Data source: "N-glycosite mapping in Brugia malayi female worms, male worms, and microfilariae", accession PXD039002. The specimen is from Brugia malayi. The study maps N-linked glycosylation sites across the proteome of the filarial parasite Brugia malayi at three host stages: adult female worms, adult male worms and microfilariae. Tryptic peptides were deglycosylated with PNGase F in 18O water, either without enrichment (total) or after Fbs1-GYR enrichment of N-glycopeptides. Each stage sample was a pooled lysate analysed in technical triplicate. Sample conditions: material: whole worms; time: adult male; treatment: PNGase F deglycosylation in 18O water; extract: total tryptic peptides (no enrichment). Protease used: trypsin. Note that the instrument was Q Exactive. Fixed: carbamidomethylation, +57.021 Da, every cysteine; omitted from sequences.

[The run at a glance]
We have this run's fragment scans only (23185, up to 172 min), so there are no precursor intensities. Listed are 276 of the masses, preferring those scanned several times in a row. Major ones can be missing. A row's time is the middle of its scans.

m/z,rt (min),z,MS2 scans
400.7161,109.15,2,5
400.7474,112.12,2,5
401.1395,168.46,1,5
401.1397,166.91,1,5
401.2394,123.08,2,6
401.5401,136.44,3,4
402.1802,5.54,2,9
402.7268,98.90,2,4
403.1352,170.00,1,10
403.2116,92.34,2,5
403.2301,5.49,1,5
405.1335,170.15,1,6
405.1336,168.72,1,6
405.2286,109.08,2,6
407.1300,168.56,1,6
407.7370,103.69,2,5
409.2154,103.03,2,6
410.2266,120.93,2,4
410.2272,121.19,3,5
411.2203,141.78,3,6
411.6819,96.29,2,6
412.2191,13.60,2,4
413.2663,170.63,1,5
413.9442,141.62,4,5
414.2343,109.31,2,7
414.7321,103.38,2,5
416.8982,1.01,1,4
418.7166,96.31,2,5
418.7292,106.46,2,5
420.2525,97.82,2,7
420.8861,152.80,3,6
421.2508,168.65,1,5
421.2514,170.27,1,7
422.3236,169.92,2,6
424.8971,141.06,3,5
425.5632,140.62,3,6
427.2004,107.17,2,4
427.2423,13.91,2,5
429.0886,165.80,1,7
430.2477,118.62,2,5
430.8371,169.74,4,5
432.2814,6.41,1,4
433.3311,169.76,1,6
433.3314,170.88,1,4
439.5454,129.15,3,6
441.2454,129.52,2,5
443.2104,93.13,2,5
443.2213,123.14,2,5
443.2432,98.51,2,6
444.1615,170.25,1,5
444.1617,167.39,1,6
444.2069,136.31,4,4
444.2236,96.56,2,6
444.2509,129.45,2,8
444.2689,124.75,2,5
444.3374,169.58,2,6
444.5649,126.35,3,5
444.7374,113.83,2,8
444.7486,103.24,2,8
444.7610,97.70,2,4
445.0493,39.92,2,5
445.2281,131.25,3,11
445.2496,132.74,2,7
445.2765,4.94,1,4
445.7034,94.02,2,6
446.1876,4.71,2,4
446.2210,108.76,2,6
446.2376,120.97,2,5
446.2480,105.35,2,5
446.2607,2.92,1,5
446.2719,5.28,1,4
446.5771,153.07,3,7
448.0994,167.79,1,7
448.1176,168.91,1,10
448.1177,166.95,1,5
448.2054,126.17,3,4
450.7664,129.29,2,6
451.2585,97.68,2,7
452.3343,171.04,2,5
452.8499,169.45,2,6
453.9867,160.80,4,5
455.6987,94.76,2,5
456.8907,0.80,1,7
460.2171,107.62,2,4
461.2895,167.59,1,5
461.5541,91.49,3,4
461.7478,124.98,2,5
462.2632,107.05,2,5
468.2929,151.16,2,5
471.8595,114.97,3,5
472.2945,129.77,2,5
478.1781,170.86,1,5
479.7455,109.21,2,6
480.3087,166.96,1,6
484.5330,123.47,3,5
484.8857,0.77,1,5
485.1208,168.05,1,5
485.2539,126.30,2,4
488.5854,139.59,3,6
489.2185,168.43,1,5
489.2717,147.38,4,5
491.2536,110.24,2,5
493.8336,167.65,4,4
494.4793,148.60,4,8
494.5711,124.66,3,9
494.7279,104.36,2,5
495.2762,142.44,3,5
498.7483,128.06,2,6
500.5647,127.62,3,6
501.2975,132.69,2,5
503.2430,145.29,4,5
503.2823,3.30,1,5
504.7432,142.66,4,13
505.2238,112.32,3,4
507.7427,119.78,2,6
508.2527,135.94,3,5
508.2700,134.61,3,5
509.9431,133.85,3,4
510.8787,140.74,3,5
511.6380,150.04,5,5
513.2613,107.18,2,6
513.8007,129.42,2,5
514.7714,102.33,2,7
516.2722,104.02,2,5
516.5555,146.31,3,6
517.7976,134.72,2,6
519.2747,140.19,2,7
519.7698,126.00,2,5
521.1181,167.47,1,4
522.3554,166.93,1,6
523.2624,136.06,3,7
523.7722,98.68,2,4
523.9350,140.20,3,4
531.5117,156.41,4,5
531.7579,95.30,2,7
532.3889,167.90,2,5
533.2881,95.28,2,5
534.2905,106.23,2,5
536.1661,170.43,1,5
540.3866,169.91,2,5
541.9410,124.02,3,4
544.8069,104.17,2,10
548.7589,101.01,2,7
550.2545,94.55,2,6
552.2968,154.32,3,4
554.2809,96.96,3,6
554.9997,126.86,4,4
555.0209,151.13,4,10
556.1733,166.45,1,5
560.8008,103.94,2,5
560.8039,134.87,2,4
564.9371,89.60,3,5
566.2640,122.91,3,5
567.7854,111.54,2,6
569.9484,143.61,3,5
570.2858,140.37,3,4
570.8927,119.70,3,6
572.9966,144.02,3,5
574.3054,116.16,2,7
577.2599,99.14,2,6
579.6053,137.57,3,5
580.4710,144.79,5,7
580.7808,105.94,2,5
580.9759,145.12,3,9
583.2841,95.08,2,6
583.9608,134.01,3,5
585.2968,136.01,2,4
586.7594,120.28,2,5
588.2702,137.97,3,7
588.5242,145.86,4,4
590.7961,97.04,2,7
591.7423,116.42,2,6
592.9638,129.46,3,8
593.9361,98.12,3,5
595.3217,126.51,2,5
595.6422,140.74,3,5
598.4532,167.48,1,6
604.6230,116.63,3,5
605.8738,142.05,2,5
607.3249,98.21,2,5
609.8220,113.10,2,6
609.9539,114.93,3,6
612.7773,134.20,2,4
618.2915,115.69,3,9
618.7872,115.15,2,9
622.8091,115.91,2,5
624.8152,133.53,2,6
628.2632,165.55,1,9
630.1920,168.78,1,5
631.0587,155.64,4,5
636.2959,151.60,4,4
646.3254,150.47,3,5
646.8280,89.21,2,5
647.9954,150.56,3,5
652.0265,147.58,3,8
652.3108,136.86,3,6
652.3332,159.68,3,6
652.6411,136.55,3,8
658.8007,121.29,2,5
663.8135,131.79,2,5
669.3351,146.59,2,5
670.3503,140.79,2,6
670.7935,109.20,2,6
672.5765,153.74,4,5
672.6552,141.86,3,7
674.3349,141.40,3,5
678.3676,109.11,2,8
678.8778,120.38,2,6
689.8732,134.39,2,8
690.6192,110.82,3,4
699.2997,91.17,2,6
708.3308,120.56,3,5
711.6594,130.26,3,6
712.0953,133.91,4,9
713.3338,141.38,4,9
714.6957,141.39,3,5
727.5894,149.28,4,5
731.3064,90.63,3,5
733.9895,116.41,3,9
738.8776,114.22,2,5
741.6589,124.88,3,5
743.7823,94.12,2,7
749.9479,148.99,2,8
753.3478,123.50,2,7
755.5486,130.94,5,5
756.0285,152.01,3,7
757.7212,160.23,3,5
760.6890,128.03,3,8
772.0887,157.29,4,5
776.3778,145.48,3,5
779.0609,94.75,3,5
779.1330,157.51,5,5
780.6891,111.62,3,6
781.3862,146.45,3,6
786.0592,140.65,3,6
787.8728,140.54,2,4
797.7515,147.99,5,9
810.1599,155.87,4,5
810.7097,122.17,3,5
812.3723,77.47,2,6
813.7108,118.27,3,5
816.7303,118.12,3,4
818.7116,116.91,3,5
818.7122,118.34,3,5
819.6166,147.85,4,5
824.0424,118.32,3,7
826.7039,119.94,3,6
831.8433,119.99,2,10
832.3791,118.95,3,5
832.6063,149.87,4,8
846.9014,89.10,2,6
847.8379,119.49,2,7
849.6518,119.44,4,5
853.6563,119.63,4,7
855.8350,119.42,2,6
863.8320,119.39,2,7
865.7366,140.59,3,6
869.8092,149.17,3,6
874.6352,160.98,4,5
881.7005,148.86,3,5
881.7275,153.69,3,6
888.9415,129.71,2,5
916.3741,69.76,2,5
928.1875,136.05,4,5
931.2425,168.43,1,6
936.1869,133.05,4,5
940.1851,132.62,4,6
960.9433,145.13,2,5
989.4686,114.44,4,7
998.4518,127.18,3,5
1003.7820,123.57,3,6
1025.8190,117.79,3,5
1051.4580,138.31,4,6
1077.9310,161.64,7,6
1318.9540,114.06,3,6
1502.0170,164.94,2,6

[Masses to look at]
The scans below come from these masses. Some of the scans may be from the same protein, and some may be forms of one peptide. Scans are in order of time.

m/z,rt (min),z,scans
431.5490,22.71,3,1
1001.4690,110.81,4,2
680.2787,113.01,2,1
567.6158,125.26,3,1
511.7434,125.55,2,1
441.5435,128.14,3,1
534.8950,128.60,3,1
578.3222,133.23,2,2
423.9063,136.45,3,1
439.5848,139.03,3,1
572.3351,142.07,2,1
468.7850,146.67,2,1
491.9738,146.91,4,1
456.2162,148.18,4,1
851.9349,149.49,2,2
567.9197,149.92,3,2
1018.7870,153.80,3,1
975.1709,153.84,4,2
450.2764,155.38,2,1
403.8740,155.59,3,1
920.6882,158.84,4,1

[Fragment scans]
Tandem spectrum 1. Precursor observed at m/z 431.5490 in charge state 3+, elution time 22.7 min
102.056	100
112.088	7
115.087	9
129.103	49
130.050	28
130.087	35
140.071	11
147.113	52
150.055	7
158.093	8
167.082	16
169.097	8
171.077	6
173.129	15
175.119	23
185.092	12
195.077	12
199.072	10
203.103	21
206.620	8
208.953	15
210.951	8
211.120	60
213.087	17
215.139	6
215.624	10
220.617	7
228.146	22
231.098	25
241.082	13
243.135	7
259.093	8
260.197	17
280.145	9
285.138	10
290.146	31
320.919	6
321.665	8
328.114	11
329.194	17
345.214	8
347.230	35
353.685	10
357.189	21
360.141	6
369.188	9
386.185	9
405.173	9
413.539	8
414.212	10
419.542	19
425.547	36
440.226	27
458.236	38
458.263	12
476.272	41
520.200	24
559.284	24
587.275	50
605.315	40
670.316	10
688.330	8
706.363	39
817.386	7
Candidates, best first:
#1 ARETETEESLK (99%)
Peak annotations:
102.056	100	E immonium
112.088	7	R-NH3 immonium
115.087	9	unknown
129.103	49	y1-H2O
130.050	28	unknown
130.087	35	y1-NH3
140.071	11	unknown
147.113	52	y1
150.055	7	unknown
158.093	8	unknown
167.082	16	unknown
169.097	8	unknown
171.077	6	unknown
173.129	15	unknown
175.119	23	unknown
185.092	12	unknown
195.077	12	unknown
199.072	10	unknown
203.103	21	internal ET-CO
206.620	8	unknown
208.953	15	unknown
210.951	8	unknown
211.120	60	b2-NH3
213.087	17	internal ET-H2O
215.139	6	unknown
215.624	10	unknown
220.617	7	b4-H2O(2+)
228.146	22	b2
231.098	25	internal ET
241.082	13	internal EE-H2O
243.135	7	unknown
259.093	8	internal EE
260.197	17	y2
280.145	9	unknown
285.138	10	b5-H2O(2+)
290.146	31	unknown
320.919	6	unknown
321.665	8	unknown
328.114	11	unknown
329.194	17	a3
345.214	8	unknown
347.230	35	y3
353.685	10	y6(2+)
357.189	21	b3
360.141	6	internal ETE
369.188	9	unknown
386.185	9	unknown
405.173	9	unknown
413.539	8	unknown
414.212	10	unknown
419.542	19	unknown
425.547	36	parent-H2O(3+)
440.226	27	b4-H2O
458.236	38	b4
458.263	12	y4-H2O
476.272	41	y4
520.200	24	unknown
559.284	24	a5
587.275	50	b5
605.315	40	y5
670.316	10	b6-H2O
688.330	8	b6
706.363	39	y6
817.386	7	unknown

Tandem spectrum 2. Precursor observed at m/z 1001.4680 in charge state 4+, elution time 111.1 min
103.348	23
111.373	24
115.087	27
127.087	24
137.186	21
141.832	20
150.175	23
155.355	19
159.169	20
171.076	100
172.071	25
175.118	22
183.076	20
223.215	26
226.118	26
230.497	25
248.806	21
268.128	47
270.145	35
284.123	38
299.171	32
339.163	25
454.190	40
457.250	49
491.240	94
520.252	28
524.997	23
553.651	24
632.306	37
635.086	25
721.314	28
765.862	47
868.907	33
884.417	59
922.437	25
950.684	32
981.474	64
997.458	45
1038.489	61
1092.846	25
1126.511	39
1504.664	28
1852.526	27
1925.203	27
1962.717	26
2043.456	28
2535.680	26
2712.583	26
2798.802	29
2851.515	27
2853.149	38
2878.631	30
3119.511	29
Candidates, best first: none found

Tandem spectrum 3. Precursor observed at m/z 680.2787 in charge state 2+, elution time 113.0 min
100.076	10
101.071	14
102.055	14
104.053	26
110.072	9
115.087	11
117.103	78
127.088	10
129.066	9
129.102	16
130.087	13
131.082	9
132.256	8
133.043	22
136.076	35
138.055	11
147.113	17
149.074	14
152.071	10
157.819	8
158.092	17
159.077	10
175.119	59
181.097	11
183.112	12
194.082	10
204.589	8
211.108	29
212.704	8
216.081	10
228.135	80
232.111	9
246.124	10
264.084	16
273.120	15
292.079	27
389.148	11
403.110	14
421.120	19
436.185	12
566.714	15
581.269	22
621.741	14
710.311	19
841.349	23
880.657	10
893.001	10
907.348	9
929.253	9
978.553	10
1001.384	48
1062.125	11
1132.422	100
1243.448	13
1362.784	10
Candidates, best first:
#1 VQMCMEQYDR (99%)
Peak annotations:
100.076	10	unknown
101.071	14	Q immonium
102.055	14	E immonium
104.053	26	M immonium
110.072	9	unknown
115.087	11	unknown
117.103	78	unknown
127.088	10	unknown
129.066	9	unknown
129.102	16	unknown
130.087	13	unknown
131.082	9	unknown
132.256	8	unknown
133.043	22	C(cam) immonium
136.076	35	Y immonium
138.055	11	unknown
147.113	17	unknown
149.074	14	unknown
152.071	10	unknown
157.819	8	unknown
158.092	17	y1-NH3
159.077	10	unknown
175.119	59	y1
181.097	11	unknown
183.112	12	unknown
194.082	10	unknown
204.589	8	unknown
211.108	29	b2-NH3
212.704	8	unknown
216.081	10	unknown
228.135	80	b2
232.111	9	unknown
246.124	10	unknown
264.084	16	internal MC-CO
273.120	15	y2-NH3
292.079	27	internal MC
389.148	11	internal MEQ
403.110	14	internal CME-H2O
421.120	19	internal CME
436.185	12	y3-NH3
566.714	15	y8(2+)
581.269	22	y4
621.741	14	y9-H2O(2+)
710.311	19	y5
841.349	23	y6
880.657	10	unknown
893.001	10	unknown
907.348	9	b7
929.253	9	unknown
978.553	10	unknown
1001.384	48	y7
1062.125	11	unknown
1132.422	100	y8
1243.448	13	y9-NH3
1362.784	10	unknown

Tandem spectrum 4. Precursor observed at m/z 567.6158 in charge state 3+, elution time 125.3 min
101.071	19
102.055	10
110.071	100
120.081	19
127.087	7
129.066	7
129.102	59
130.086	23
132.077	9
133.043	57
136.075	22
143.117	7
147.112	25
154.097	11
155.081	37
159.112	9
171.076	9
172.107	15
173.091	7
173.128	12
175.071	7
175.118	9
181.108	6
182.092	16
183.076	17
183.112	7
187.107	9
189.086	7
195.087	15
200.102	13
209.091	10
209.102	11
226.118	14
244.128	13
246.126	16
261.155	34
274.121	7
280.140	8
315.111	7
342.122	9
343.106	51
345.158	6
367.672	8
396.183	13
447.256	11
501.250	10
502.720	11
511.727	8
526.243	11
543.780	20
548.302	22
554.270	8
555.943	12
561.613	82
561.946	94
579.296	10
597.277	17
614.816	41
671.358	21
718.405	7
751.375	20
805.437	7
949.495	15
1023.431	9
Candidates, best first:
#1 QACIAAHGSSGITSVNK (99%)
Peak annotations:
101.071	19	a1
102.055	10	unknown
110.071	100	H immonium
120.081	19	unknown
127.087	7	unknown
129.066	7	unknown
129.102	59	y1-H2O
130.086	23	y1-NH3
132.077	9	unknown
133.043	57	C(cam) immonium
136.075	22	unknown
143.117	7	unknown
147.112	25	y1
154.097	11	unknown
155.081	37	unknown
159.112	9	internal SV-CO
171.076	9	internal TS-H2O
172.107	15	a2
173.091	7	unknown
173.128	12	unknown
175.071	7	internal SS
175.118	9	unknown
181.108	6	internal AH-CO
182.092	16	b2-H2O
183.076	17	b2-NH3
183.112	7	unknown
187.107	9	internal SV
189.086	7	internal TS
195.087	15	internal HG
200.102	13	b2
209.091	10	unknown
209.102	11	internal AH
226.118	14	unknown
244.128	13	y2-NH3
246.126	16	internal CI-CO
261.155	34	y2
274.121	7	internal CI
280.140	8	internal AAH
315.111	7	unknown
342.122	9	b3-H2O
343.106	51	b3-NH3
345.158	6	internal ACI
367.672	8	b7-H2O(2+)
396.183	13	b8-H2O(2+)
447.256	11	y4
501.250	10	y15(3+)
502.720	11	unknown
511.727	8	b11-H2O(2+)
526.243	11	b5-H2O
543.780	20	y11(2+)
548.302	22	y5
554.270	8	unknown
555.943	12	unknown
561.613	82	parent-H2O(3+)
561.946	94	parent-NH3(3+)
579.296	10	y12(2+)
597.277	17	b6-H2O
614.816	41	y13(2+)
671.358	21	y14(2+)
718.405	7	y7
751.375	20	y15(2+)
805.437	7	y8
949.495	15	y10
1023.431	9	b11-NH3

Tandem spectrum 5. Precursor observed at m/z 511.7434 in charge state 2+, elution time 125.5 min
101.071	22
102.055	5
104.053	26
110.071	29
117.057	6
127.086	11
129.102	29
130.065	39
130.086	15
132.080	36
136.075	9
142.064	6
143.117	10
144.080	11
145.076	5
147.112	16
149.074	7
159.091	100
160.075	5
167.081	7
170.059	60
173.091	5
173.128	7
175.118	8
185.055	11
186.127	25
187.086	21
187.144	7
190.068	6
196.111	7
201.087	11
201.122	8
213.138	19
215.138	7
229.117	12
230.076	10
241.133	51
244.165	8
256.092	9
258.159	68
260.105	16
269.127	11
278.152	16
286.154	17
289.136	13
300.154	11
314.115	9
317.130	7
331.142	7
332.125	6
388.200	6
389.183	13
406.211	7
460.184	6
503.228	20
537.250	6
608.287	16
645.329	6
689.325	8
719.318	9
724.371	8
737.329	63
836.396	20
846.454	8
Candidates, best first:
#1 WVEAMQMK (99%)
Peak annotations:
101.071	22	Q immonium
102.055	5	E immonium
104.053	26	M immonium
110.071	29	unknown
117.057	6	unknown
127.086	11	unknown
129.102	29	y1-H2O
130.065	39	unknown
130.086	15	y1-NH3
132.080	36	unknown
136.075	9	unknown
142.064	6	unknown
143.117	10	unknown
144.080	11	unknown
145.076	5	unknown
147.112	16	y1
149.074	7	unknown
159.091	100	W immonium
160.075	5	unknown
167.081	7	unknown
170.059	60	unknown
173.091	5	unknown
173.128	7	unknown
175.118	8	unknown
185.055	11	unknown
186.127	25	unknown
187.086	21	unknown
187.144	7	unknown
190.068	6	unknown
196.111	7	unknown
201.087	11	unknown
201.122	8	unknown
213.138	19	unknown
215.138	7	unknown
229.117	12	unknown
230.076	10	unknown
241.133	51	unknown
244.165	8	unknown
256.092	9	unknown
258.159	68	a2
260.105	16	unknown
269.127	11	y4(2+)
278.152	16	y2
286.154	17	b2
289.136	13	unknown
300.154	11	internal VEA
314.115	9	internal EAM-H2O
317.130	7	unknown
331.142	7	internal AMQ
332.125	6	internal EAM
388.200	6	y3-H2O
389.183	13	y3-NH3
406.211	7	y3
460.184	6	internal EAMQ
503.228	20	parent-NH3(2+)
537.250	6	y4
608.287	16	y5
645.329	6	unknown
689.325	8	unknown
719.318	9	y6-H2O
724.371	8	unknown
737.329	63	y6
836.396	20	y7
846.454	8	unknown

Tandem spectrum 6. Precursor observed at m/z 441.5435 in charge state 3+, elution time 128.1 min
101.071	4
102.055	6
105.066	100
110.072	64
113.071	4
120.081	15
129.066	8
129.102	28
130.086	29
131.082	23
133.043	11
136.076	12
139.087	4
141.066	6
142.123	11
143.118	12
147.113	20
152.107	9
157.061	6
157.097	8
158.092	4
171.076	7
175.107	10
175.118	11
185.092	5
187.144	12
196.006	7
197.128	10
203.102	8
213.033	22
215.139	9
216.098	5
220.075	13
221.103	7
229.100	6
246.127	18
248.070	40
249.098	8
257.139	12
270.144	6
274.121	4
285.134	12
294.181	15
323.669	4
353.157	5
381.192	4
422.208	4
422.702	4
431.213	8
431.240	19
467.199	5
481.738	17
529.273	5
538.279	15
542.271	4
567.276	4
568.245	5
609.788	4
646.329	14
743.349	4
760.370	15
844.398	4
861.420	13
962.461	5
Candidates, best first:
#1 SCLTTNSQHFK (99%)
Peak annotations:
101.071	4	Q immonium
102.055	6	unknown
105.066	100	unknown
110.072	64	H immonium
113.071	4	unknown
120.081	15	F immonium
129.066	8	unknown
129.102	28	y1-H2O
130.086	29	y1-NH3
131.082	23	unknown
133.043	11	C(cam) immonium
136.076	12	unknown
139.087	4	unknown
141.066	6	unknown
142.123	11	unknown
143.118	12	unknown
147.113	20	y1
152.107	9	unknown
157.061	6	unknown
157.097	8	unknown
158.092	4	unknown
171.076	7	unknown
175.107	10	internal TT-CO
175.118	11	unknown
185.092	5	internal TT-H2O
187.144	12	internal LT-CO
196.006	7	unknown
197.128	10	internal LT-H2O
203.102	8	internal TT
213.033	22	unknown
215.139	9	internal LT
216.098	5	internal TN
220.075	13	a2
221.103	7	unknown
229.100	6	unknown
246.127	18	internal CL-CO
248.070	40	b2
249.098	8	unknown
257.139	12	internal HF-CO
270.144	6	unknown
274.121	4	internal CL
285.134	12	internal HF
294.181	15	y2
323.669	4	y5(2+)
353.157	5	internal SQH
381.192	4	unknown
422.208	4	y7-H2O(2+)
422.702	4	y7-NH3(2+)
431.213	8	y7(2+)
431.240	19	y3
467.199	5	internal NSQH
481.738	17	y8(2+)
529.273	5	y9-H2O(2+)
538.279	15	y9(2+)
542.271	4	y4-NH3
567.276	4	unknown
568.245	5	unknown
609.788	4	y10-NH3(2+)
646.329	14	y5
743.349	4	y6-NH3
760.370	15	y6
844.398	4	y7-NH3
861.420	13	y7
962.461	5	y8

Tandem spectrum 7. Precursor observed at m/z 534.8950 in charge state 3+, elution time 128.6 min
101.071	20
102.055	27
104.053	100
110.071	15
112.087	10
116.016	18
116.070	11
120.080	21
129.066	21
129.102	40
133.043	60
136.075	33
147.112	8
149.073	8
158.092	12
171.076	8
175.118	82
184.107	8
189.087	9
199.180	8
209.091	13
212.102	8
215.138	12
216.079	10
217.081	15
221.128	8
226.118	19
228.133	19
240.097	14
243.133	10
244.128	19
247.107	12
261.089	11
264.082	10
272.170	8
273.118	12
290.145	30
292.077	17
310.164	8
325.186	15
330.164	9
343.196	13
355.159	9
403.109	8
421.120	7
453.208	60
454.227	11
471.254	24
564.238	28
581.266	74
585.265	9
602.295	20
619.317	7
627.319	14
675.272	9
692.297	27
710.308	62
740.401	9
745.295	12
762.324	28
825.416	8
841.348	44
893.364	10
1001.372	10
Against scan 3, the neutral mass is about 243.12 Da heavier. The peaks in common include scan 3's y1, y4, y5, y6 and y7. Moved by the same mass: scan 3's b2 to 471.254 (b4 here).
Candidates, best first:
#1 DKVQMCMEQYDR (98%)
Peak annotations:
101.071	20	Q immonium
102.055	27	E immonium
104.053	100	M immonium
110.071	15	unknown
112.087	10	R-NH3 immonium
116.016	18	unknown
116.070	11	unknown
120.080	21	unknown
129.066	21	unknown
129.102	40	unknown
133.043	60	C(cam) immonium
136.075	33	Y immonium
147.112	8	unknown
149.073	8	unknown
158.092	12	y1-NH3
171.076	8	unknown
175.118	82	y1
184.107	8	unknown
189.087	9	unknown
199.180	8	unknown
209.091	13	unknown
212.102	8	unknown
215.138	12	unknown
216.079	10	unknown
217.081	15	unknown
221.128	8	unknown
226.118	19	b2-H2O
228.133	19	internal VQ
240.097	14	unknown
243.133	10	unknown
244.128	19	b2
247.107	12	unknown
261.089	11	internal ME
264.082	10	internal MC-CO
272.170	8	unknown
273.118	12	y2-NH3
290.145	30	y2
292.077	17	internal MC
310.164	8	unknown
325.186	15	b3-H2O
330.164	9	unknown
343.196	13	b3
355.159	9	unknown
403.109	8	internal CME-H2O
421.120	7	internal CME
453.208	60	y3
454.227	11	b4-NH3
471.254	24	b4
564.238	28	y4-NH3
581.266	74	y4
585.265	9	b5-NH3
602.295	20	b5
619.317	7	unknown
627.319	14	unknown
675.272	9	unknown
692.297	27	y5-H2O
710.308	62	y5
740.401	9	unknown
745.295	12	b6-NH3
762.324	28	b6
825.416	8	unknown
841.348	44	y6
893.364	10	b7
1001.372	10	y7

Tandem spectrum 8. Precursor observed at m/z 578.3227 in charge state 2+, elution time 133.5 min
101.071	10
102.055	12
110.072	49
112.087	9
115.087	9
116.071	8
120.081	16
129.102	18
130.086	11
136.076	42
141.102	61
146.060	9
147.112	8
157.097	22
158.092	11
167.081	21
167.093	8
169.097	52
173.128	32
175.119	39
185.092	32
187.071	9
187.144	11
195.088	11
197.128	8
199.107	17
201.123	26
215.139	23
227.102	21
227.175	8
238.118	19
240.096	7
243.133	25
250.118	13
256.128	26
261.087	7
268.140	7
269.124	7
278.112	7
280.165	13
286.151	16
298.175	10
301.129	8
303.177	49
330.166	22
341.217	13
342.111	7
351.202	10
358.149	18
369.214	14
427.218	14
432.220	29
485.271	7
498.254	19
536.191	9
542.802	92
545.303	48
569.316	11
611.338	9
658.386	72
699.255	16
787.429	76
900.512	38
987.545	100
Candidates, best first:
#1 APSLEILEQR (99%)
Peak annotations:
101.071	10	Q immonium
102.055	12	E immonium
110.072	49	unknown
112.087	9	R-NH3 immonium
115.087	9	unknown
116.071	8	unknown
120.081	16	unknown
129.102	18	unknown
130.086	11	unknown
136.076	42	unknown
141.102	61	a2
146.060	9	unknown
147.112	8	unknown
157.097	22	internal PS-CO
158.092	11	y1-NH3
167.081	21	internal PS-H2O
167.093	8	unknown
169.097	52	b2
173.128	32	internal SL-CO
175.119	39	y1
185.092	32	internal PS
187.071	9	unknown
187.144	11	unknown
195.088	11	unknown
197.128	8	unknown
199.107	17	unknown
201.123	26	internal SL
215.139	23	internal LE-CO
227.102	21	unknown
227.175	8	internal IL
238.118	19	b3-H2O
240.096	7	unknown
243.133	25	internal LE
250.118	13	unknown
256.128	26	b3
261.087	7	unknown
268.140	7	unknown
269.124	7	unknown
278.112	7	unknown
280.165	13	internal PSL-H2O
286.151	16	y2-NH3
298.175	10	internal PSL
301.129	8	unknown
303.177	49	y2
330.166	22	internal SLE
341.217	13	a4
342.111	7	unknown
351.202	10	b4-H2O
358.149	18	unknown
369.214	14	b4
427.218	14	internal PSLE
432.220	29	y3
485.271	7	y8-H2O(2+)
498.254	19	b5
536.191	9	unknown
542.802	92	y9(2+)
545.303	48	y4
569.316	11	parent-H2O(2+)
611.338	9	b6
658.386	72	y5
699.255	16	unknown
787.429	76	y6
900.512	38	y7
987.545	100	y8

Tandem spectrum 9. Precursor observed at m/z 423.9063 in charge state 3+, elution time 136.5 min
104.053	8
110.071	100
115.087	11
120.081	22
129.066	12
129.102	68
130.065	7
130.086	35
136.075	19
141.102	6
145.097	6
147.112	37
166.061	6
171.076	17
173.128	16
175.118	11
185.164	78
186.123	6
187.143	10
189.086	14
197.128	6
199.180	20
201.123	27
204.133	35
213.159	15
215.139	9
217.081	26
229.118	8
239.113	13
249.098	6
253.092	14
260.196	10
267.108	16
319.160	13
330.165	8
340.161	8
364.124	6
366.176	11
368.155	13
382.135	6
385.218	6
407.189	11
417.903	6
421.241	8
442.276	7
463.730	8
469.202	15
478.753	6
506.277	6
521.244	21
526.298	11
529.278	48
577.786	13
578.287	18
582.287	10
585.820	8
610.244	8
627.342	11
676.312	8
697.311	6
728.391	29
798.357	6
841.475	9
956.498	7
Candidates, best first:
#1 VITDITTHEIK (99%)
Peak annotations:
104.053	8	unknown
110.071	100	H immonium
115.087	11	unknown
120.081	22	unknown
129.066	12	unknown
129.102	68	y1-H2O
130.065	7	unknown
130.086	35	y1-NH3
136.075	19	unknown
141.102	6	unknown
145.097	6	unknown
147.112	37	y1
166.061	6	unknown
171.076	17	unknown
173.128	16	unknown
175.118	11	unknown
185.164	78	a2
186.123	6	unknown
187.143	10	internal IT-CO
189.086	14	internal TD-CO
197.128	6	internal IT-H2O
199.180	20	unknown
201.123	27	internal DI-CO
204.133	35	unknown
213.159	15	b2
215.139	9	internal IT
217.081	26	internal TD
229.118	8	internal DI
239.113	13	internal TH
249.098	6	internal HE-H2O
253.092	14	unknown
260.196	10	y2
267.108	16	internal HE
319.160	13	unknown
330.165	8	internal ITD
340.161	8	internal TTH
364.124	6	unknown
366.176	11	unknown
368.155	13	internal THE
382.135	6	unknown
385.218	6	unknown
407.189	11	unknown
417.903	6	parent-H2O(3+)
421.241	8	y7(2+)
442.276	7	unknown
463.730	8	unknown
469.202	15	internal TTHE
478.753	6	y8(2+)
506.277	6	unknown
521.244	21	unknown
526.298	11	y4
529.278	48	y9(2+)
577.786	13	unknown
578.287	18	unknown
582.287	10	unknown
585.820	8	y10(2+)
610.244	8	unknown
627.342	11	y5
676.312	8	unknown
697.311	6	unknown
728.391	29	y6
798.357	6	unknown
841.475	9	y7
956.498	7	y8

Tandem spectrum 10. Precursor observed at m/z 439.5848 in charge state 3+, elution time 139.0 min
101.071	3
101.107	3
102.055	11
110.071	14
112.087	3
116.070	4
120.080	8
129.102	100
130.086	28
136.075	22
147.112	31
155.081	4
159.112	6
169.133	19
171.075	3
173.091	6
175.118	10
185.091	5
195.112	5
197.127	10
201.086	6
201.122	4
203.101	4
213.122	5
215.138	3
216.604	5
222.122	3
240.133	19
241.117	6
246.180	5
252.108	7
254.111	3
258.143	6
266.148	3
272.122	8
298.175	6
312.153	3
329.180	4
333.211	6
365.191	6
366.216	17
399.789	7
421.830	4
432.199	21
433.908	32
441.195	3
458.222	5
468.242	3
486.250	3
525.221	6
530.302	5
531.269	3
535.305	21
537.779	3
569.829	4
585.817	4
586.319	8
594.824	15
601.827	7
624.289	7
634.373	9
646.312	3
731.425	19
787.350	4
Candidates, best first:
#1 KEAEKPVTTSVK (99%)
Peak annotations:
101.071	3	unknown
101.107	3	a1
102.055	11	E immonium
110.071	14	unknown
112.087	3	unknown
116.070	4	unknown
120.080	8	unknown
129.102	100	y1-H2O
130.086	28	y1-NH3
136.075	22	unknown
147.112	31	y1
155.081	4	unknown
159.112	6	unknown
169.133	19	internal PV-CO
171.075	3	unknown
173.091	6	internal EA-CO
175.118	10	unknown
185.091	5	internal TT-H2O
195.112	5	unknown
197.127	10	internal PV
201.086	6	internal EA
201.122	4	internal VT
203.101	4	internal TT
213.122	5	unknown
215.138	3	unknown
216.604	5	unknown
222.122	3	unknown
240.133	19	b2-H2O
241.117	6	b2-NH3
246.180	5	y2
252.108	7	unknown
254.111	3	unknown
258.143	6	b2
266.148	3	unknown
272.122	8	unknown
298.175	6	internal PVT
312.153	3	b3-NH3
329.180	4	b3
333.211	6	y3
365.191	6	unknown
366.216	17	y7(2+)
399.789	7	unknown
421.830	4	unknown
432.199	21	unknown
433.908	32	parent-NH3(3+)
441.195	3	b4-NH3
458.222	5	b4
468.242	3	unknown
486.250	3	internal PVTTS
525.221	6	unknown
530.302	5	y10(2+)
531.269	3	unknown
535.305	21	y5
537.779	3	unknown
569.829	4	unknown
585.817	4	b11(2+)
586.319	8	b5
594.824	15	y11(2+)
601.827	7	unknown
624.289	7	unknown
634.373	9	y6
646.312	3	unknown
731.425	19	y7
787.350	4	unknown

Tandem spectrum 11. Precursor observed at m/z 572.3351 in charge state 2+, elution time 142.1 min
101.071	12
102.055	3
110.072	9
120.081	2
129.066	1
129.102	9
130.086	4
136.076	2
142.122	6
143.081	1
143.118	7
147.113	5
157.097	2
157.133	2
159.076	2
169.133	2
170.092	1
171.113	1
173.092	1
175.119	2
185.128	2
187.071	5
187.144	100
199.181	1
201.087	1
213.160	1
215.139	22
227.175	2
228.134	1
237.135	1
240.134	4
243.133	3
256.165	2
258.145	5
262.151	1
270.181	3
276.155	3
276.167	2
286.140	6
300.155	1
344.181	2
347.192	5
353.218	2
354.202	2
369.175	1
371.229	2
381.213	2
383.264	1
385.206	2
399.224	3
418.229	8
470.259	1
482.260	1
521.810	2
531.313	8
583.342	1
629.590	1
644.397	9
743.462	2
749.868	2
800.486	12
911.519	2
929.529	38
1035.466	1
Candidates, best first:
#1 TIEGVILAAEK (99%)
Peak annotations:
101.071	12	unknown
102.055	3	E immonium
110.072	9	unknown
120.081	2	unknown
129.066	1	unknown
129.102	9	y1-H2O
130.086	4	y1-NH3
136.076	2	unknown
142.122	6	unknown
143.081	1	internal AA
143.118	7	unknown
147.113	5	y1
157.097	2	internal GV
157.133	2	internal LA-CO
159.076	2	internal EG-CO
169.133	2	unknown
170.092	1	unknown
171.113	1	unknown
173.092	1	internal AE-CO
175.119	2	unknown
185.128	2	internal LA
187.071	5	internal EG
187.144	100	a2
199.181	1	internal IL-CO
201.087	1	internal AE
213.160	1	internal VI
215.139	22	b2
227.175	2	internal IL
228.134	1	unknown
237.135	1	unknown
240.134	4	unknown
243.133	3	internal IE
256.165	2	internal LAA
258.145	5	y2-H2O
262.151	1	unknown
270.181	3	internal GVI
276.155	3	y2
276.167	2	unknown
286.140	6	internal EGV
300.155	1	internal IEG
344.181	2	b3
347.192	5	y3
353.218	2	unknown
354.202	2	unknown
369.175	1	unknown
371.229	2	unknown
381.213	2	unknown
383.264	1	internal GVIL
385.206	2	internal LAAE
399.224	3	internal IEGV
418.229	8	y4
470.259	1	unknown
482.260	1	b5-H2O
521.810	2	y10(2+)
531.313	8	y5
583.342	1	unknown
629.590	1	unknown
644.397	9	y6
743.462	2	y7
749.868	2	unknown
800.486	12	y8
911.519	2	y9-H2O
929.529	38	y9
1035.466	1	unknown

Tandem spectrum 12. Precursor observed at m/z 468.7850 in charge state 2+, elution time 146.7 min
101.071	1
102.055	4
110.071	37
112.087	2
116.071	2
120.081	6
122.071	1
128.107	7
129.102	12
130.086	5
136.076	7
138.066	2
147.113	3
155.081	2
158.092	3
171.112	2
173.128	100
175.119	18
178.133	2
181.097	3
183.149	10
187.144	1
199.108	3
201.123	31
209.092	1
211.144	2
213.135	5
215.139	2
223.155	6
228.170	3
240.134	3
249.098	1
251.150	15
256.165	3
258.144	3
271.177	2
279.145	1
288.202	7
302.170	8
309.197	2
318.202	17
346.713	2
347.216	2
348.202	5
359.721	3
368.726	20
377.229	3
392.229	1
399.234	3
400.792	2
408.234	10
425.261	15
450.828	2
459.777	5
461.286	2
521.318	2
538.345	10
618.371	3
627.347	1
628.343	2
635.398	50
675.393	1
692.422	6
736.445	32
Candidates, best first:
#1 SITPLHLR (99%)
Peak annotations:
101.071	1	unknown
102.055	4	unknown
110.071	37	H immonium
112.087	2	R-NH3 immonium
116.071	2	unknown
120.081	6	unknown
122.071	1	unknown
128.107	7	unknown
129.102	12	unknown
130.086	5	unknown
136.076	7	unknown
138.066	2	unknown
147.113	3	unknown
155.081	2	unknown
158.092	3	y1-NH3
171.112	2	internal TP-CO
173.128	100	a2
175.119	18	y1
178.133	2	unknown
181.097	3	internal TP-H2O
183.149	10	internal PL-CO
187.144	1	internal IT-CO
199.108	3	internal TP
201.123	31	b2
209.092	1	unknown
211.144	2	internal PL
213.135	5	unknown
215.139	2	internal IT
223.155	6	internal LH-CO
228.170	3	unknown
240.134	3	unknown
249.098	1	unknown
251.150	15	internal LH
256.165	3	unknown
258.144	3	unknown
271.177	2	y2-NH3
279.145	1	unknown
288.202	7	y2
302.170	8	b3
309.197	2	unknown
318.202	17	y5(2+)
346.713	2	unknown
347.216	2	unknown
348.202	5	internal PLH
359.721	3	y6-H2O(2+)
368.726	20	y6(2+)
377.229	3	unknown
392.229	1	unknown
399.234	3	unknown
400.792	2	unknown
408.234	10	y3-NH3
425.261	15	y3
450.828	2	unknown
459.777	5	parent-H2O(2+)
461.286	2	internal PLHL
521.318	2	y4-NH3
538.345	10	y4
618.371	3	y5-NH3
627.347	1	unknown
628.343	2	unknown
635.398	50	y5
675.393	1	unknown
692.422	6	unknown
736.445	32	y6

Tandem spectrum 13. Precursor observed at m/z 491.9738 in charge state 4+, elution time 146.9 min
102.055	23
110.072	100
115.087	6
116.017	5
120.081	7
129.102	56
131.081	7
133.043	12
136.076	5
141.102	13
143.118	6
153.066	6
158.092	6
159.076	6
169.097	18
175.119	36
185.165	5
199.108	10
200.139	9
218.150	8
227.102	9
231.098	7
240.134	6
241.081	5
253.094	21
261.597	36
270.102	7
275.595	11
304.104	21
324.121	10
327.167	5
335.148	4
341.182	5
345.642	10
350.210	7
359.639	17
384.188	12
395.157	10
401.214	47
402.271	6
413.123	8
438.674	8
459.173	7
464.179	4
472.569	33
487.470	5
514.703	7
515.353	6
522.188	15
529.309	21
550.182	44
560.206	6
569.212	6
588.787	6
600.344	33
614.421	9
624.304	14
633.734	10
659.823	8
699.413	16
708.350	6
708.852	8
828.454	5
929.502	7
Candidates, best first:
#1 HDCHPAASCTEVAKPER (99%)
Peak annotations:
102.055	23	E immonium
110.072	100	H immonium
115.087	6	unknown
116.017	5	unknown
120.081	7	unknown
129.102	56	unknown
131.081	7	internal AS-CO
133.043	12	C(cam) immonium
136.076	5	unknown
141.102	13	internal PA-CO
143.118	6	unknown
153.066	6	unknown
158.092	6	y1-NH3
159.076	6	internal AS
169.097	18	internal PA
175.119	36	y1
185.165	5	unknown
199.108	10	internal PE-CO
200.139	9	internal AK
218.150	8	unknown
227.102	9	internal PE
231.098	7	internal TE
240.134	6	internal PAA
241.081	5	unknown
253.094	21	b2
261.597	36	unknown
270.102	7	unknown
275.595	11	b4(2+)
304.104	21	unknown
324.121	10	b5(2+)
327.167	5	internal PAAS
335.148	4	unknown
341.182	5	unknown
345.642	10	unknown
350.210	7	y6(2+)
359.639	17	b6(2+)
384.188	12	y3-NH3
395.157	10	b7(2+)
401.214	47	y3
402.271	6	unknown
413.123	8	b3
438.674	8	b8(2+)
459.173	7	unknown
464.179	4	unknown
472.569	33	y13(3+)
487.470	5	parent-H2O(4+)
514.703	7	unknown
515.353	6	unknown
522.188	15	a4
529.309	21	y4
550.182	44	b4
560.206	6	b10-H2O(2+)
569.212	6	b10(2+)
588.787	6	y10(2+)
600.344	33	y5
614.421	9	unknown
624.304	14	y11(2+)
633.734	10	b11(2+)
659.823	8	y12(2+)
699.413	16	y6
708.350	6	y13(2+)
708.852	8	y13(2+)+i
828.454	5	y7
929.502	7	y8

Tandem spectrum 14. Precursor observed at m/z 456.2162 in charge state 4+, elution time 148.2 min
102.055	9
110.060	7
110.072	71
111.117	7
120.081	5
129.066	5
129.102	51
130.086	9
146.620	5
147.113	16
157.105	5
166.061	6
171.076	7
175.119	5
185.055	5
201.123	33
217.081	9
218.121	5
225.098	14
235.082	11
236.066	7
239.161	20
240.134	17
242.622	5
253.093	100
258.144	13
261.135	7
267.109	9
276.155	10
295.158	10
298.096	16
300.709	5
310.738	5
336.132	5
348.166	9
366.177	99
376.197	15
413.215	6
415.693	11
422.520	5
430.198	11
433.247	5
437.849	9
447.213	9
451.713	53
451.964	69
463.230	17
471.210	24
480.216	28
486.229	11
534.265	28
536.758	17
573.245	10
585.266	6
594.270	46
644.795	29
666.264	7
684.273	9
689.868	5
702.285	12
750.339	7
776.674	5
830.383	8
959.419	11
Candidates, best first:
#1 DHLPATDIEKECHEK (99%)
Peak annotations:
102.055	9	E immonium
110.060	7	unknown
110.072	71	H immonium
111.117	7	unknown
120.081	5	unknown
129.066	5	unknown
129.102	51	y1-H2O
130.086	9	y1-NH3
146.620	5	unknown
147.113	16	y1
157.105	5	unknown
166.061	6	unknown
171.076	7	unknown
175.119	5	unknown
185.055	5	unknown
201.123	33	unknown
217.081	9	internal TD
218.121	5	unknown
225.098	14	a2
235.082	11	b2-H2O
236.066	7	unknown
239.161	20	unknown
240.134	17	unknown
242.622	5	unknown
253.093	100	b2
258.144	13	y2-H2O
261.135	7	unknown
267.109	9	internal HE
276.155	10	y2
295.158	10	unknown
298.096	16	internal CH
300.709	5	unknown
310.738	5	unknown
336.132	5	unknown
348.166	9	b3-H2O
366.177	99	b3
376.197	15	unknown
413.215	6	y3
415.693	11	y6(2+)
422.520	5	unknown
430.198	11	y10(3+)
433.247	5	unknown
437.849	9	unknown
447.213	9	unknown
451.713	53	parent-H2O(4+)
451.964	69	parent-NH3(4+)
463.230	17	b4
471.210	24	y7-H2O(2+)
480.216	28	y7(2+)
486.229	11	y12(3+)
534.265	28	b5
536.758	17	y8(2+)
573.245	10	y4
585.266	6	y9-H2O(2+)
594.270	46	y9(2+)
644.795	29	y10(2+)
666.264	7	unknown
684.273	9	y5-H2O
689.868	5	unknown
702.285	12	y5
750.339	7	b7
776.674	5	unknown
830.383	8	y6
959.419	11	y7

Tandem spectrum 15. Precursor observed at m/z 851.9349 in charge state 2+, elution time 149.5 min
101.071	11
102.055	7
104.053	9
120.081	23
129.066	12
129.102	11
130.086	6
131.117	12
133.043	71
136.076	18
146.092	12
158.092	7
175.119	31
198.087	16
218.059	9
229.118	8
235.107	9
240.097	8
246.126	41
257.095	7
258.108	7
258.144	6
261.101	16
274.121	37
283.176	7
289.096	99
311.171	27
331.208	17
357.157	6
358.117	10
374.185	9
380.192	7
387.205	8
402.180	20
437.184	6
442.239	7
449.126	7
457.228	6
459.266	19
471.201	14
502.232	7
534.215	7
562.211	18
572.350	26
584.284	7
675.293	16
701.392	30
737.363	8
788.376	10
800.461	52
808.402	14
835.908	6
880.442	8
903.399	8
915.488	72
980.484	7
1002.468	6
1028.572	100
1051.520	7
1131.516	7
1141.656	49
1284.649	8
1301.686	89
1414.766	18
Candidates, best first:
#1 AGCICILDVELQGVR (99%)
Peak annotations:
101.071	11	a2
102.055	7	E immonium
104.053	9	unknown
120.081	23	unknown
129.066	12	b2
129.102	11	unknown
130.086	6	unknown
131.117	12	unknown
133.043	71	C(cam) immonium
136.076	18	unknown
146.092	12	unknown
158.092	7	y1-NH3
175.119	31	y1
198.087	16	unknown
218.059	9	internal GC
229.118	8	internal LD
235.107	9	unknown
240.097	8	unknown
246.126	41	internal CI-CO
257.095	7	unknown
258.108	7	unknown
258.144	6	unknown
261.101	16	a3
274.121	37	internal CI
283.176	7	unknown
289.096	99	b3
311.171	27	unknown
331.208	17	y3
357.157	6	unknown
358.117	10	unknown
374.185	9	a4
380.192	7	unknown
387.205	8	internal ICI
402.180	20	b4
437.184	6	unknown
442.239	7	y4-NH3
449.126	7	unknown
457.228	6	internal LDVE
459.266	19	y4
471.201	14	unknown
502.232	7	internal CILD
534.215	7	a5
562.211	18	b5
572.350	26	y5
584.284	7	unknown
675.293	16	b6
701.392	30	y6
737.363	8	unknown
788.376	10	b7
800.461	52	y7
808.402	14	unknown
835.908	6	unknown
880.442	8	unknown
903.399	8	b8
915.488	72	y8
980.484	7	unknown
1002.468	6	b9
1028.572	100	y9
1051.520	7	unknown
1131.516	7	b10
1141.656	49	y10
1284.649	8	y11-NH3
1301.686	89	y11
1414.766	18	y12

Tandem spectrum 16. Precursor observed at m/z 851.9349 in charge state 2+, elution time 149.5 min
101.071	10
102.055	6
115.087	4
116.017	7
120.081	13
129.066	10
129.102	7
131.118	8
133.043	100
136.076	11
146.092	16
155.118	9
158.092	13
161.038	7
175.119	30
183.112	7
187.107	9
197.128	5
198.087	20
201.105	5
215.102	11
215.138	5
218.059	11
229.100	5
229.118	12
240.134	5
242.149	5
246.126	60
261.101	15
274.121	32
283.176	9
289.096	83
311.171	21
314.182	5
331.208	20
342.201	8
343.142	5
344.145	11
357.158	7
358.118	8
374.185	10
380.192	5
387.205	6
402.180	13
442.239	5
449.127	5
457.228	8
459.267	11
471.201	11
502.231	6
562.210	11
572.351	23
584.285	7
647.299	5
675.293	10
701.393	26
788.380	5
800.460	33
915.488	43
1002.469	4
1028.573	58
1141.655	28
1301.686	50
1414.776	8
The same precursor as scan 15 and at about the same time. Shared peaks include that scan's y5, y6, y7, y8, y9, y10, y11 and y12.
Candidates, best first:
#1 AGCICILDVELQGVR (99%)
Peak annotations:
101.071	10	a2
102.055	6	E immonium
115.087	4	unknown
116.017	7	unknown
120.081	13	unknown
129.066	10	b2
129.102	7	unknown
131.118	8	unknown
133.043	100	C(cam) immonium
136.076	11	unknown
146.092	16	unknown
155.118	9	unknown
158.092	13	y1-NH3
161.038	7	unknown
175.119	30	y1
183.112	7	unknown
187.107	9	internal DV-CO
197.128	5	unknown
198.087	20	unknown
201.105	5	unknown
215.102	11	internal DV
215.138	5	unknown
218.059	11	internal GC
229.100	5	unknown
229.118	12	internal LD
240.134	5	unknown
242.149	5	internal LQ
246.126	60	internal CI-CO
261.101	15	a3
274.121	32	internal CI
283.176	9	unknown
289.096	83	b3
311.171	21	unknown
314.182	5	y3-NH3
331.208	20	y3
342.201	8	internal ILD
343.142	5	unknown
344.145	11	internal DVE
357.158	7	unknown
358.118	8	unknown
374.185	10	a4
380.192	5	unknown
387.205	6	internal ICI
402.180	13	b4
442.239	5	y4-NH3
449.127	5	unknown
457.228	8	internal LDVE
459.267	11	y4
471.201	11	unknown
502.231	6	internal CILD
562.210	11	b5
572.351	23	y5
584.285	7	unknown
647.299	5	a6
675.293	10	b6
701.393	26	y6
788.380	5	b7
800.460	33	y7
915.488	43	y8
1002.469	4	b9
1028.573	58	y9
1141.655	28	y10
1301.686	50	y11
1414.776	8	y12

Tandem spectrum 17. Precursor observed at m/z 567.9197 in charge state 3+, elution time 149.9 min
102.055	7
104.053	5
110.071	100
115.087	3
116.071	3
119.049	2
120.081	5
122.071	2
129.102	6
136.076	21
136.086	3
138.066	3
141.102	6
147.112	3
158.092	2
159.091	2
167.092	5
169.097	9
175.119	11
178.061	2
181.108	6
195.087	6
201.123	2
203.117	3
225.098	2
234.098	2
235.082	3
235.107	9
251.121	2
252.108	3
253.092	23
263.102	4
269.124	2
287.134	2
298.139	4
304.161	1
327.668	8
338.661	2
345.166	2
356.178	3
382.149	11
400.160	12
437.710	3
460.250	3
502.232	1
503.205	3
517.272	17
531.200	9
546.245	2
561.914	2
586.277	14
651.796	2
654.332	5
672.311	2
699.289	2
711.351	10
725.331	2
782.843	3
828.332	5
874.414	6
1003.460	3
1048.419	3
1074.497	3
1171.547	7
Candidates, best first:
#1 HDFMPAEYGHGGVER (99%)
Peak annotations:
102.055	7	E immonium
104.053	5	M immonium
110.071	100	H immonium
115.087	3	unknown
116.071	3	unknown
119.049	2	unknown
120.081	5	F immonium
122.071	2	unknown
129.102	6	unknown
136.076	21	Y immonium
136.086	3	unknown
138.066	3	unknown
141.102	6	internal PA-CO
147.112	3	unknown
158.092	2	y1-NH3
159.091	2	unknown
167.092	5	internal GH-CO
169.097	9	internal PA
175.119	11	y1
178.061	2	unknown
181.108	6	unknown
195.087	6	internal GH
201.123	2	unknown
203.117	3	unknown
225.098	2	a2
234.098	2	unknown
235.082	3	b2-H2O
235.107	9	internal DF-CO
251.121	2	unknown
252.108	3	internal GHG
253.092	23	b2
263.102	4	internal DF
269.124	2	unknown
287.134	2	y2-NH3
298.139	4	internal PAE
304.161	1	y2
327.668	8	y6(2+)
338.661	2	unknown
345.166	2	unknown
356.178	3	y7(2+)
382.149	11	b3-H2O
400.160	12	b3
437.710	3	y8(2+)
460.250	3	y4
502.232	1	y9(2+)
503.205	3	a4
517.272	17	y5
531.200	9	b4
546.245	2	unknown
561.914	2	parent-H2O(3+)
586.277	14	y11(2+)
651.796	2	y12(2+)
654.332	5	y6
672.311	2	unknown
699.289	2	b6
711.351	10	y7
725.331	2	y13(2+)
782.843	3	y14(2+)
828.332	5	b7
874.414	6	y8
1003.460	3	y9
1048.419	3	b9
1074.497	3	y10
1171.547	7	y11

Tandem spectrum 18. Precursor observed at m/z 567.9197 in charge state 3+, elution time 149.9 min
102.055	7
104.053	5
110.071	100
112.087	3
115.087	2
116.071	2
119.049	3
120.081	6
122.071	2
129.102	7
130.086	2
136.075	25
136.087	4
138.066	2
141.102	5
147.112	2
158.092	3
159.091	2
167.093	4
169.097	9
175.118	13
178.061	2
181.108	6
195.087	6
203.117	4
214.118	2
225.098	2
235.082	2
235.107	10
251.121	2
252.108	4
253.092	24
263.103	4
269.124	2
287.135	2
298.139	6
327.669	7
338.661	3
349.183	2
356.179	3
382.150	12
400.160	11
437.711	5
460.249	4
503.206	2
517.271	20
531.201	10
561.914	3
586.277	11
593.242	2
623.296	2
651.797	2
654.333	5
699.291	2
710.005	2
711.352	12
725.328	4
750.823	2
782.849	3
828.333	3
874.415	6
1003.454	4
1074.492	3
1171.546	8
The same precursor as scan 17 and at about the same time. Recurring here: scan 17's y8(2+), y9, y10, y11, y11(2+), y12(2+), y13(2+) and y14(2+).
Candidates, best first:
#1 HDFMPAEYGHGGVER (99%)
Peak annotations:
102.055	7	E immonium
104.053	5	M immonium
110.071	100	H immonium
112.087	3	R-NH3 immonium
115.087	2	unknown
116.071	2	unknown
119.049	3	unknown
120.081	6	F immonium
122.071	2	unknown
129.102	7	unknown
130.086	2	unknown
136.075	25	Y immonium
136.087	4	unknown
138.066	2	unknown
141.102	5	internal PA-CO
147.112	2	unknown
158.092	3	y1-NH3
159.091	2	unknown
167.093	4	internal GH-CO
169.097	9	internal PA
175.118	13	y1
178.061	2	unknown
181.108	6	unknown
195.087	6	internal GH
203.117	4	unknown
214.118	2	internal GGV
225.098	2	a2
235.082	2	b2-H2O
235.107	10	internal DF-CO
251.121	2	unknown
252.108	4	internal GHG
253.092	24	b2
263.103	4	internal DF
269.124	2	unknown
287.135	2	y2-NH3
298.139	6	internal PAE
327.669	7	y6(2+)
338.661	3	unknown
349.183	2	unknown
356.179	3	y7(2+)
382.150	12	b3-H2O
400.160	11	b3
437.711	5	y8(2+)
460.249	4	y4
503.206	2	a4
517.271	20	y5
531.201	10	b4
561.914	3	parent-H2O(3+)
586.277	11	y11(2+)
593.242	2	b10(2+)
623.296	2	unknown
651.797	2	y12(2+)
654.333	5	y6
699.291	2	b6
710.005	2	unknown
711.352	12	y7
725.328	4	y13(2+)
750.823	2	unknown
782.849	3	y14(2+)
828.333	3	b7
874.415	6	y8
1003.454	4	y9
1074.492	3	y10
1171.546	8	y11

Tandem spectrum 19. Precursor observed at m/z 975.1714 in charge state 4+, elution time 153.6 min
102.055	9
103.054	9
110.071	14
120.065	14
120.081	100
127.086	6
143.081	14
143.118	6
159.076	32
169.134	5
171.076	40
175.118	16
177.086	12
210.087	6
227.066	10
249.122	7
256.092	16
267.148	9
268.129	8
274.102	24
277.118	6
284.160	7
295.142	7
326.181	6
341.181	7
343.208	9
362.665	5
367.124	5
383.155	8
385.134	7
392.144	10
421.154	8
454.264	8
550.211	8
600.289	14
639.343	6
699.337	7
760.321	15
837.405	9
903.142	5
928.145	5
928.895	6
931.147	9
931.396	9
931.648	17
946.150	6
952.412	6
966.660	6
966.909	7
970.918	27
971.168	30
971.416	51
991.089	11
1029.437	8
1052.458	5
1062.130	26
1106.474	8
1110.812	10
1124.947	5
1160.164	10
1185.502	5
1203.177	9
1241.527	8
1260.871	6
Candidates, best first: none found

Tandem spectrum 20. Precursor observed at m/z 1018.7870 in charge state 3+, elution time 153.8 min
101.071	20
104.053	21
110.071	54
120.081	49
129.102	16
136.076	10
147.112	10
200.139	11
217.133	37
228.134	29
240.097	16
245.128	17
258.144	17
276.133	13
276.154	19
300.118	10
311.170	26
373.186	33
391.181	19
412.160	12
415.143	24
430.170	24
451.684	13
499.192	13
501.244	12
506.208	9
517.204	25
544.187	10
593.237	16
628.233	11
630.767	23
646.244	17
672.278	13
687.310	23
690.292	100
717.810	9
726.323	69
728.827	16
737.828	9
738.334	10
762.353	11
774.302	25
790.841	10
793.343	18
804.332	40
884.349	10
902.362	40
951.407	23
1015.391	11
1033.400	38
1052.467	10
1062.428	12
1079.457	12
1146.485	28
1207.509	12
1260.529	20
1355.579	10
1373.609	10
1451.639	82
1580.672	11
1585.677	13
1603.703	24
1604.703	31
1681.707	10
Candidates, best first:
#1 EYHSEQQMINLTEPFQQFNPSDDEK (99%)
Peak annotations:
101.071	20	Q immonium
104.053	21	M immonium
110.071	54	H immonium
120.081	49	F immonium
129.102	16	y1-H2O
136.076	10	Y immonium
147.112	10	y1
200.139	11	internal IN-CO
217.133	37	internal PF-CO
228.134	29	internal IN
240.097	16	unknown
245.128	17	internal PF
258.144	17	y2-H2O
276.133	13	internal FQ
276.154	19	y2
300.118	10	internal PSD
311.170	26	unknown
373.186	33	internal QMI
391.181	19	y3
412.160	12	b3-H2O
415.143	24	internal PSDD
430.170	24	b3
451.684	13	b7(2+)
499.192	13	b4-H2O
501.244	12	internal QQMI
506.208	9	y4
517.204	25	b4
544.187	10	internal PSDDE
593.237	16	y5
628.233	11	b5-H2O
630.767	23	b10(2+)
646.244	17	b5
672.278	13	y6-H2O
687.310	23	b11(2+)
690.292	100	y6
717.810	9	y12-NH3(2+)
726.323	69	y12(2+)
728.827	16	b12-H2O(2+)
737.828	9	b12(2+)
738.334	10	b12(2+)+i
762.353	11	internal PFQQFN
774.302	25	b6
790.841	10	y13(2+)
793.343	18	b13-H2O(2+)
804.332	40	y7
884.349	10	b7-H2O
902.362	40	b7
951.407	23	y8
1015.391	11	b8-H2O
1033.400	38	b8
1052.467	10	b17(2+)
1062.428	12	y9-NH3
1079.457	12	y9
1146.485	28	b9
1207.509	12	y10
1260.529	20	b10
1355.579	10	unknown
1373.609	10	b11
1451.639	82	y12
1580.672	11	y13
1585.677	13	b13-H2O
1603.703	24	b13
1604.703	31	b13+i
1681.707	10	y14

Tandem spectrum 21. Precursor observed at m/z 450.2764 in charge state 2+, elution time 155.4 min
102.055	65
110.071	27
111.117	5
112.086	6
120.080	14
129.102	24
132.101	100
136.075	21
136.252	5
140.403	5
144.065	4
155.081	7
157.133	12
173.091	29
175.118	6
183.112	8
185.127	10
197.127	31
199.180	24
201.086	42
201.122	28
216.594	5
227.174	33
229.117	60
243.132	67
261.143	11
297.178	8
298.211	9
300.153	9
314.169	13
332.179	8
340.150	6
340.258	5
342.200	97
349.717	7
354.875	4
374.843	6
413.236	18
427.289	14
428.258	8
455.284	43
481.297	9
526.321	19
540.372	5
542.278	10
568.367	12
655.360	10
Candidates, best first:
#1 LDILIAEL (99%)
Peak annotations:
102.055	65	E immonium
110.071	27	unknown
111.117	5	unknown
112.086	6	unknown
120.080	14	unknown
129.102	24	unknown
132.101	100	y1
136.075	21	unknown
136.252	5	unknown
140.403	5	unknown
144.065	4	unknown
155.081	7	unknown
157.133	12	internal IA-CO
173.091	29	internal AE-CO
175.118	6	unknown
183.112	8	unknown
185.127	10	internal IA
197.127	31	unknown
199.180	24	internal IL-CO
201.086	42	internal AE
201.122	28	a2
216.594	5	unknown
227.174	33	internal IL
229.117	60	b2
243.132	67	y2-H2O
261.143	11	y2
297.178	8	unknown
298.211	9	internal LIA
300.153	9	unknown
314.169	13	y3-H2O
332.179	8	y3
340.150	6	unknown
340.258	5	internal ILI
342.200	97	b3
349.717	7	unknown
354.875	4	unknown
374.843	6	unknown
413.236	18	unknown
427.289	14	a4
428.258	8	unknown
455.284	43	b4
481.297	9	unknown
526.321	19	unknown
540.372	5	a5
542.278	10	unknown
568.367	12	b5
655.360	10	unknown

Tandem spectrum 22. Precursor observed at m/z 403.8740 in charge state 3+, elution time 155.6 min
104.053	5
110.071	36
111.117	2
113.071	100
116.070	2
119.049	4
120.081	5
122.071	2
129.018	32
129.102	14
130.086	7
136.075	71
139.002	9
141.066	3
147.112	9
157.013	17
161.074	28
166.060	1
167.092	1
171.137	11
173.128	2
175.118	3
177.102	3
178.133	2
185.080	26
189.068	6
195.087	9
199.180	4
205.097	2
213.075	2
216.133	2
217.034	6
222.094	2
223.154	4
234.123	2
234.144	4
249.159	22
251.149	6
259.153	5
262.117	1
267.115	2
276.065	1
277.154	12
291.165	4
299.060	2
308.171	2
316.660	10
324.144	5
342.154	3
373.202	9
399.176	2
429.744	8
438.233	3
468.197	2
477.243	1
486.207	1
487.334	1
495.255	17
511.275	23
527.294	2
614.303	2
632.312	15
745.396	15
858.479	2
Candidates, best first:
#1 GMYLLHGFGSK (99%)
Peak annotations:
104.053	5	M immonium
110.071	36	H immonium
111.117	2	unknown
113.071	100	unknown
116.070	2	unknown
119.049	4	unknown
120.081	5	F immonium
122.071	2	unknown
129.018	32	unknown
129.102	14	y1-H2O
130.086	7	y1-NH3
136.075	71	Y immonium
139.002	9	unknown
141.066	3	unknown
147.112	9	y1
157.013	17	unknown
161.074	28	a2
166.060	1	unknown
167.092	1	internal HG-CO
171.137	11	unknown
173.128	2	unknown
175.118	3	unknown
177.102	3	internal GF-CO
178.133	2	unknown
185.080	26	unknown
189.068	6	b2
195.087	9	internal HG
199.180	4	unknown
205.097	2	internal GF
213.075	2	unknown
216.133	2	y2-H2O
217.034	6	unknown
222.094	2	unknown
223.154	4	internal LH-CO
234.123	2	unknown
234.144	4	y2
249.159	22	internal YL-CO
251.149	6	internal LH
259.153	5	unknown
262.117	1	internal GFG
267.115	2	unknown
276.065	1	unknown
277.154	12	internal YL
291.165	4	y3
299.060	2	unknown
308.171	2	internal LHG
316.660	10	y6(2+)
324.144	5	unknown
342.154	3	internal HGF
373.202	9	y7(2+)
399.176	2	internal HGFG
429.744	8	y8(2+)
438.233	3	y4
468.197	2	unknown
477.243	1	y5-H2O
486.207	1	unknown
487.334	1	unknown
495.255	17	y5
511.275	23	y9(2+)
527.294	2	internal YLLH
614.303	2	y6-H2O
632.312	15	y6
745.396	15	y7
858.479	2	y8

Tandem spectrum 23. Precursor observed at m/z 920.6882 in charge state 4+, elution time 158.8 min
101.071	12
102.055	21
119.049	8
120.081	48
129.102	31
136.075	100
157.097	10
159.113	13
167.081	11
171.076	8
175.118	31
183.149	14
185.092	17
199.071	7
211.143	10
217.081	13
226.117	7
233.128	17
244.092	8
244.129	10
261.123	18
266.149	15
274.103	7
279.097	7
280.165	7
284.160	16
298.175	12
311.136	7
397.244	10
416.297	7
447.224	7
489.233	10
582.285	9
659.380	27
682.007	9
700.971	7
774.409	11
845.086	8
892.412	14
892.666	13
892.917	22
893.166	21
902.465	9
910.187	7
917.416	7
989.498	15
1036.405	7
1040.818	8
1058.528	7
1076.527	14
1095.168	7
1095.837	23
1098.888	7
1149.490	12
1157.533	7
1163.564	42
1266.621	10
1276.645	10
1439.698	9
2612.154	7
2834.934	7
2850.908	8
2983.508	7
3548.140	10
Candidates, best first: unassigned

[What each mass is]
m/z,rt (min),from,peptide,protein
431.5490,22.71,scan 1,ARETETEESLK,Bma-guk-1
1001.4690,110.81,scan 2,unknown,-
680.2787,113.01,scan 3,VQMCMEQYDR,bma-cha-1
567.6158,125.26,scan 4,QACIAAHGSSGITSVNK,Sigma non-opioid intracellular receptor 1 (A0A0I9R306)
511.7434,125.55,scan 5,WVEAMQMK,bma-cha-1
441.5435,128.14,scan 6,SCLTTNSQHFK,bma-cha-1
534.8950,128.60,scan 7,DKVQMCMEQYDR,bma-cha-1
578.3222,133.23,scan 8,APSLEILEQR,Bma-guk-1
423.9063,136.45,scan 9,VITDITTHEIK,Bma-mup-4
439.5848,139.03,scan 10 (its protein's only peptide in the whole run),KEAEKPVTTSVK,bma-hpo-18 (rests on one peptide)
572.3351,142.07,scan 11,TIEGVILAAEK,bma-pas-5
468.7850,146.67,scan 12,SITPLHLR,bma-cha-1
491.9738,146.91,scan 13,HDCHPAASCTEVAKPER,Bma-mup-4
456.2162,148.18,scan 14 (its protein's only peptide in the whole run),DHLPATDIEKECHEK,Histidine acid phosphatase family protein (A0A4E9FXX7) (rests on one peptide)
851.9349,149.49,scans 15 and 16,AGCICILDVELQGVR,Bma-guk-1
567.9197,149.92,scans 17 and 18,HDFMPAEYGHGGVER,Bma-mup-4
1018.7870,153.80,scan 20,EYHSEQQMINLTEPFQQFNPSDDEK,Bm7991 (A0A4E9EPM0)
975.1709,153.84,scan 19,unknown,-
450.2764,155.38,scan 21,LDILIAEL,bma-pas-5
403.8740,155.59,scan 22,GMYLLHGFGSK,bma-cha-1
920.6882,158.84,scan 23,unknown,-

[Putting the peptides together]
- Scans 1, 8, 15 and 16: 3 peptides of guanylate kinase (Bma-guk-1, A0A7I4KJD2). These scans cover residues 102-116, 132-141 and 144-154 of its 207 residues.
- Scans 3, 5, 6, 7, 12 and 22: 6 peptides of Choline O-acetyltransferase (bma-cha-1, A0A0H5SEW5). These scans cover residues 178-189, 326-336, 397-404, 500-507 and 624-634 of its 650 residues.
- Scans 9, 13, 17 and 18: 3 peptides of EGF-like domain containing protein (Bma-mup-4, A0A4E9F8X6). These scans cover residues 1074-1090, 1765-1775 and 1889-1903 of its 1920 residues.
- Scans 11 and 21: 2 peptides of Proteasome subunit alpha type (bma-pas-5, A0A0K0IYH9). These scans cover residues 42-52 and 241-248 of its 248 residues.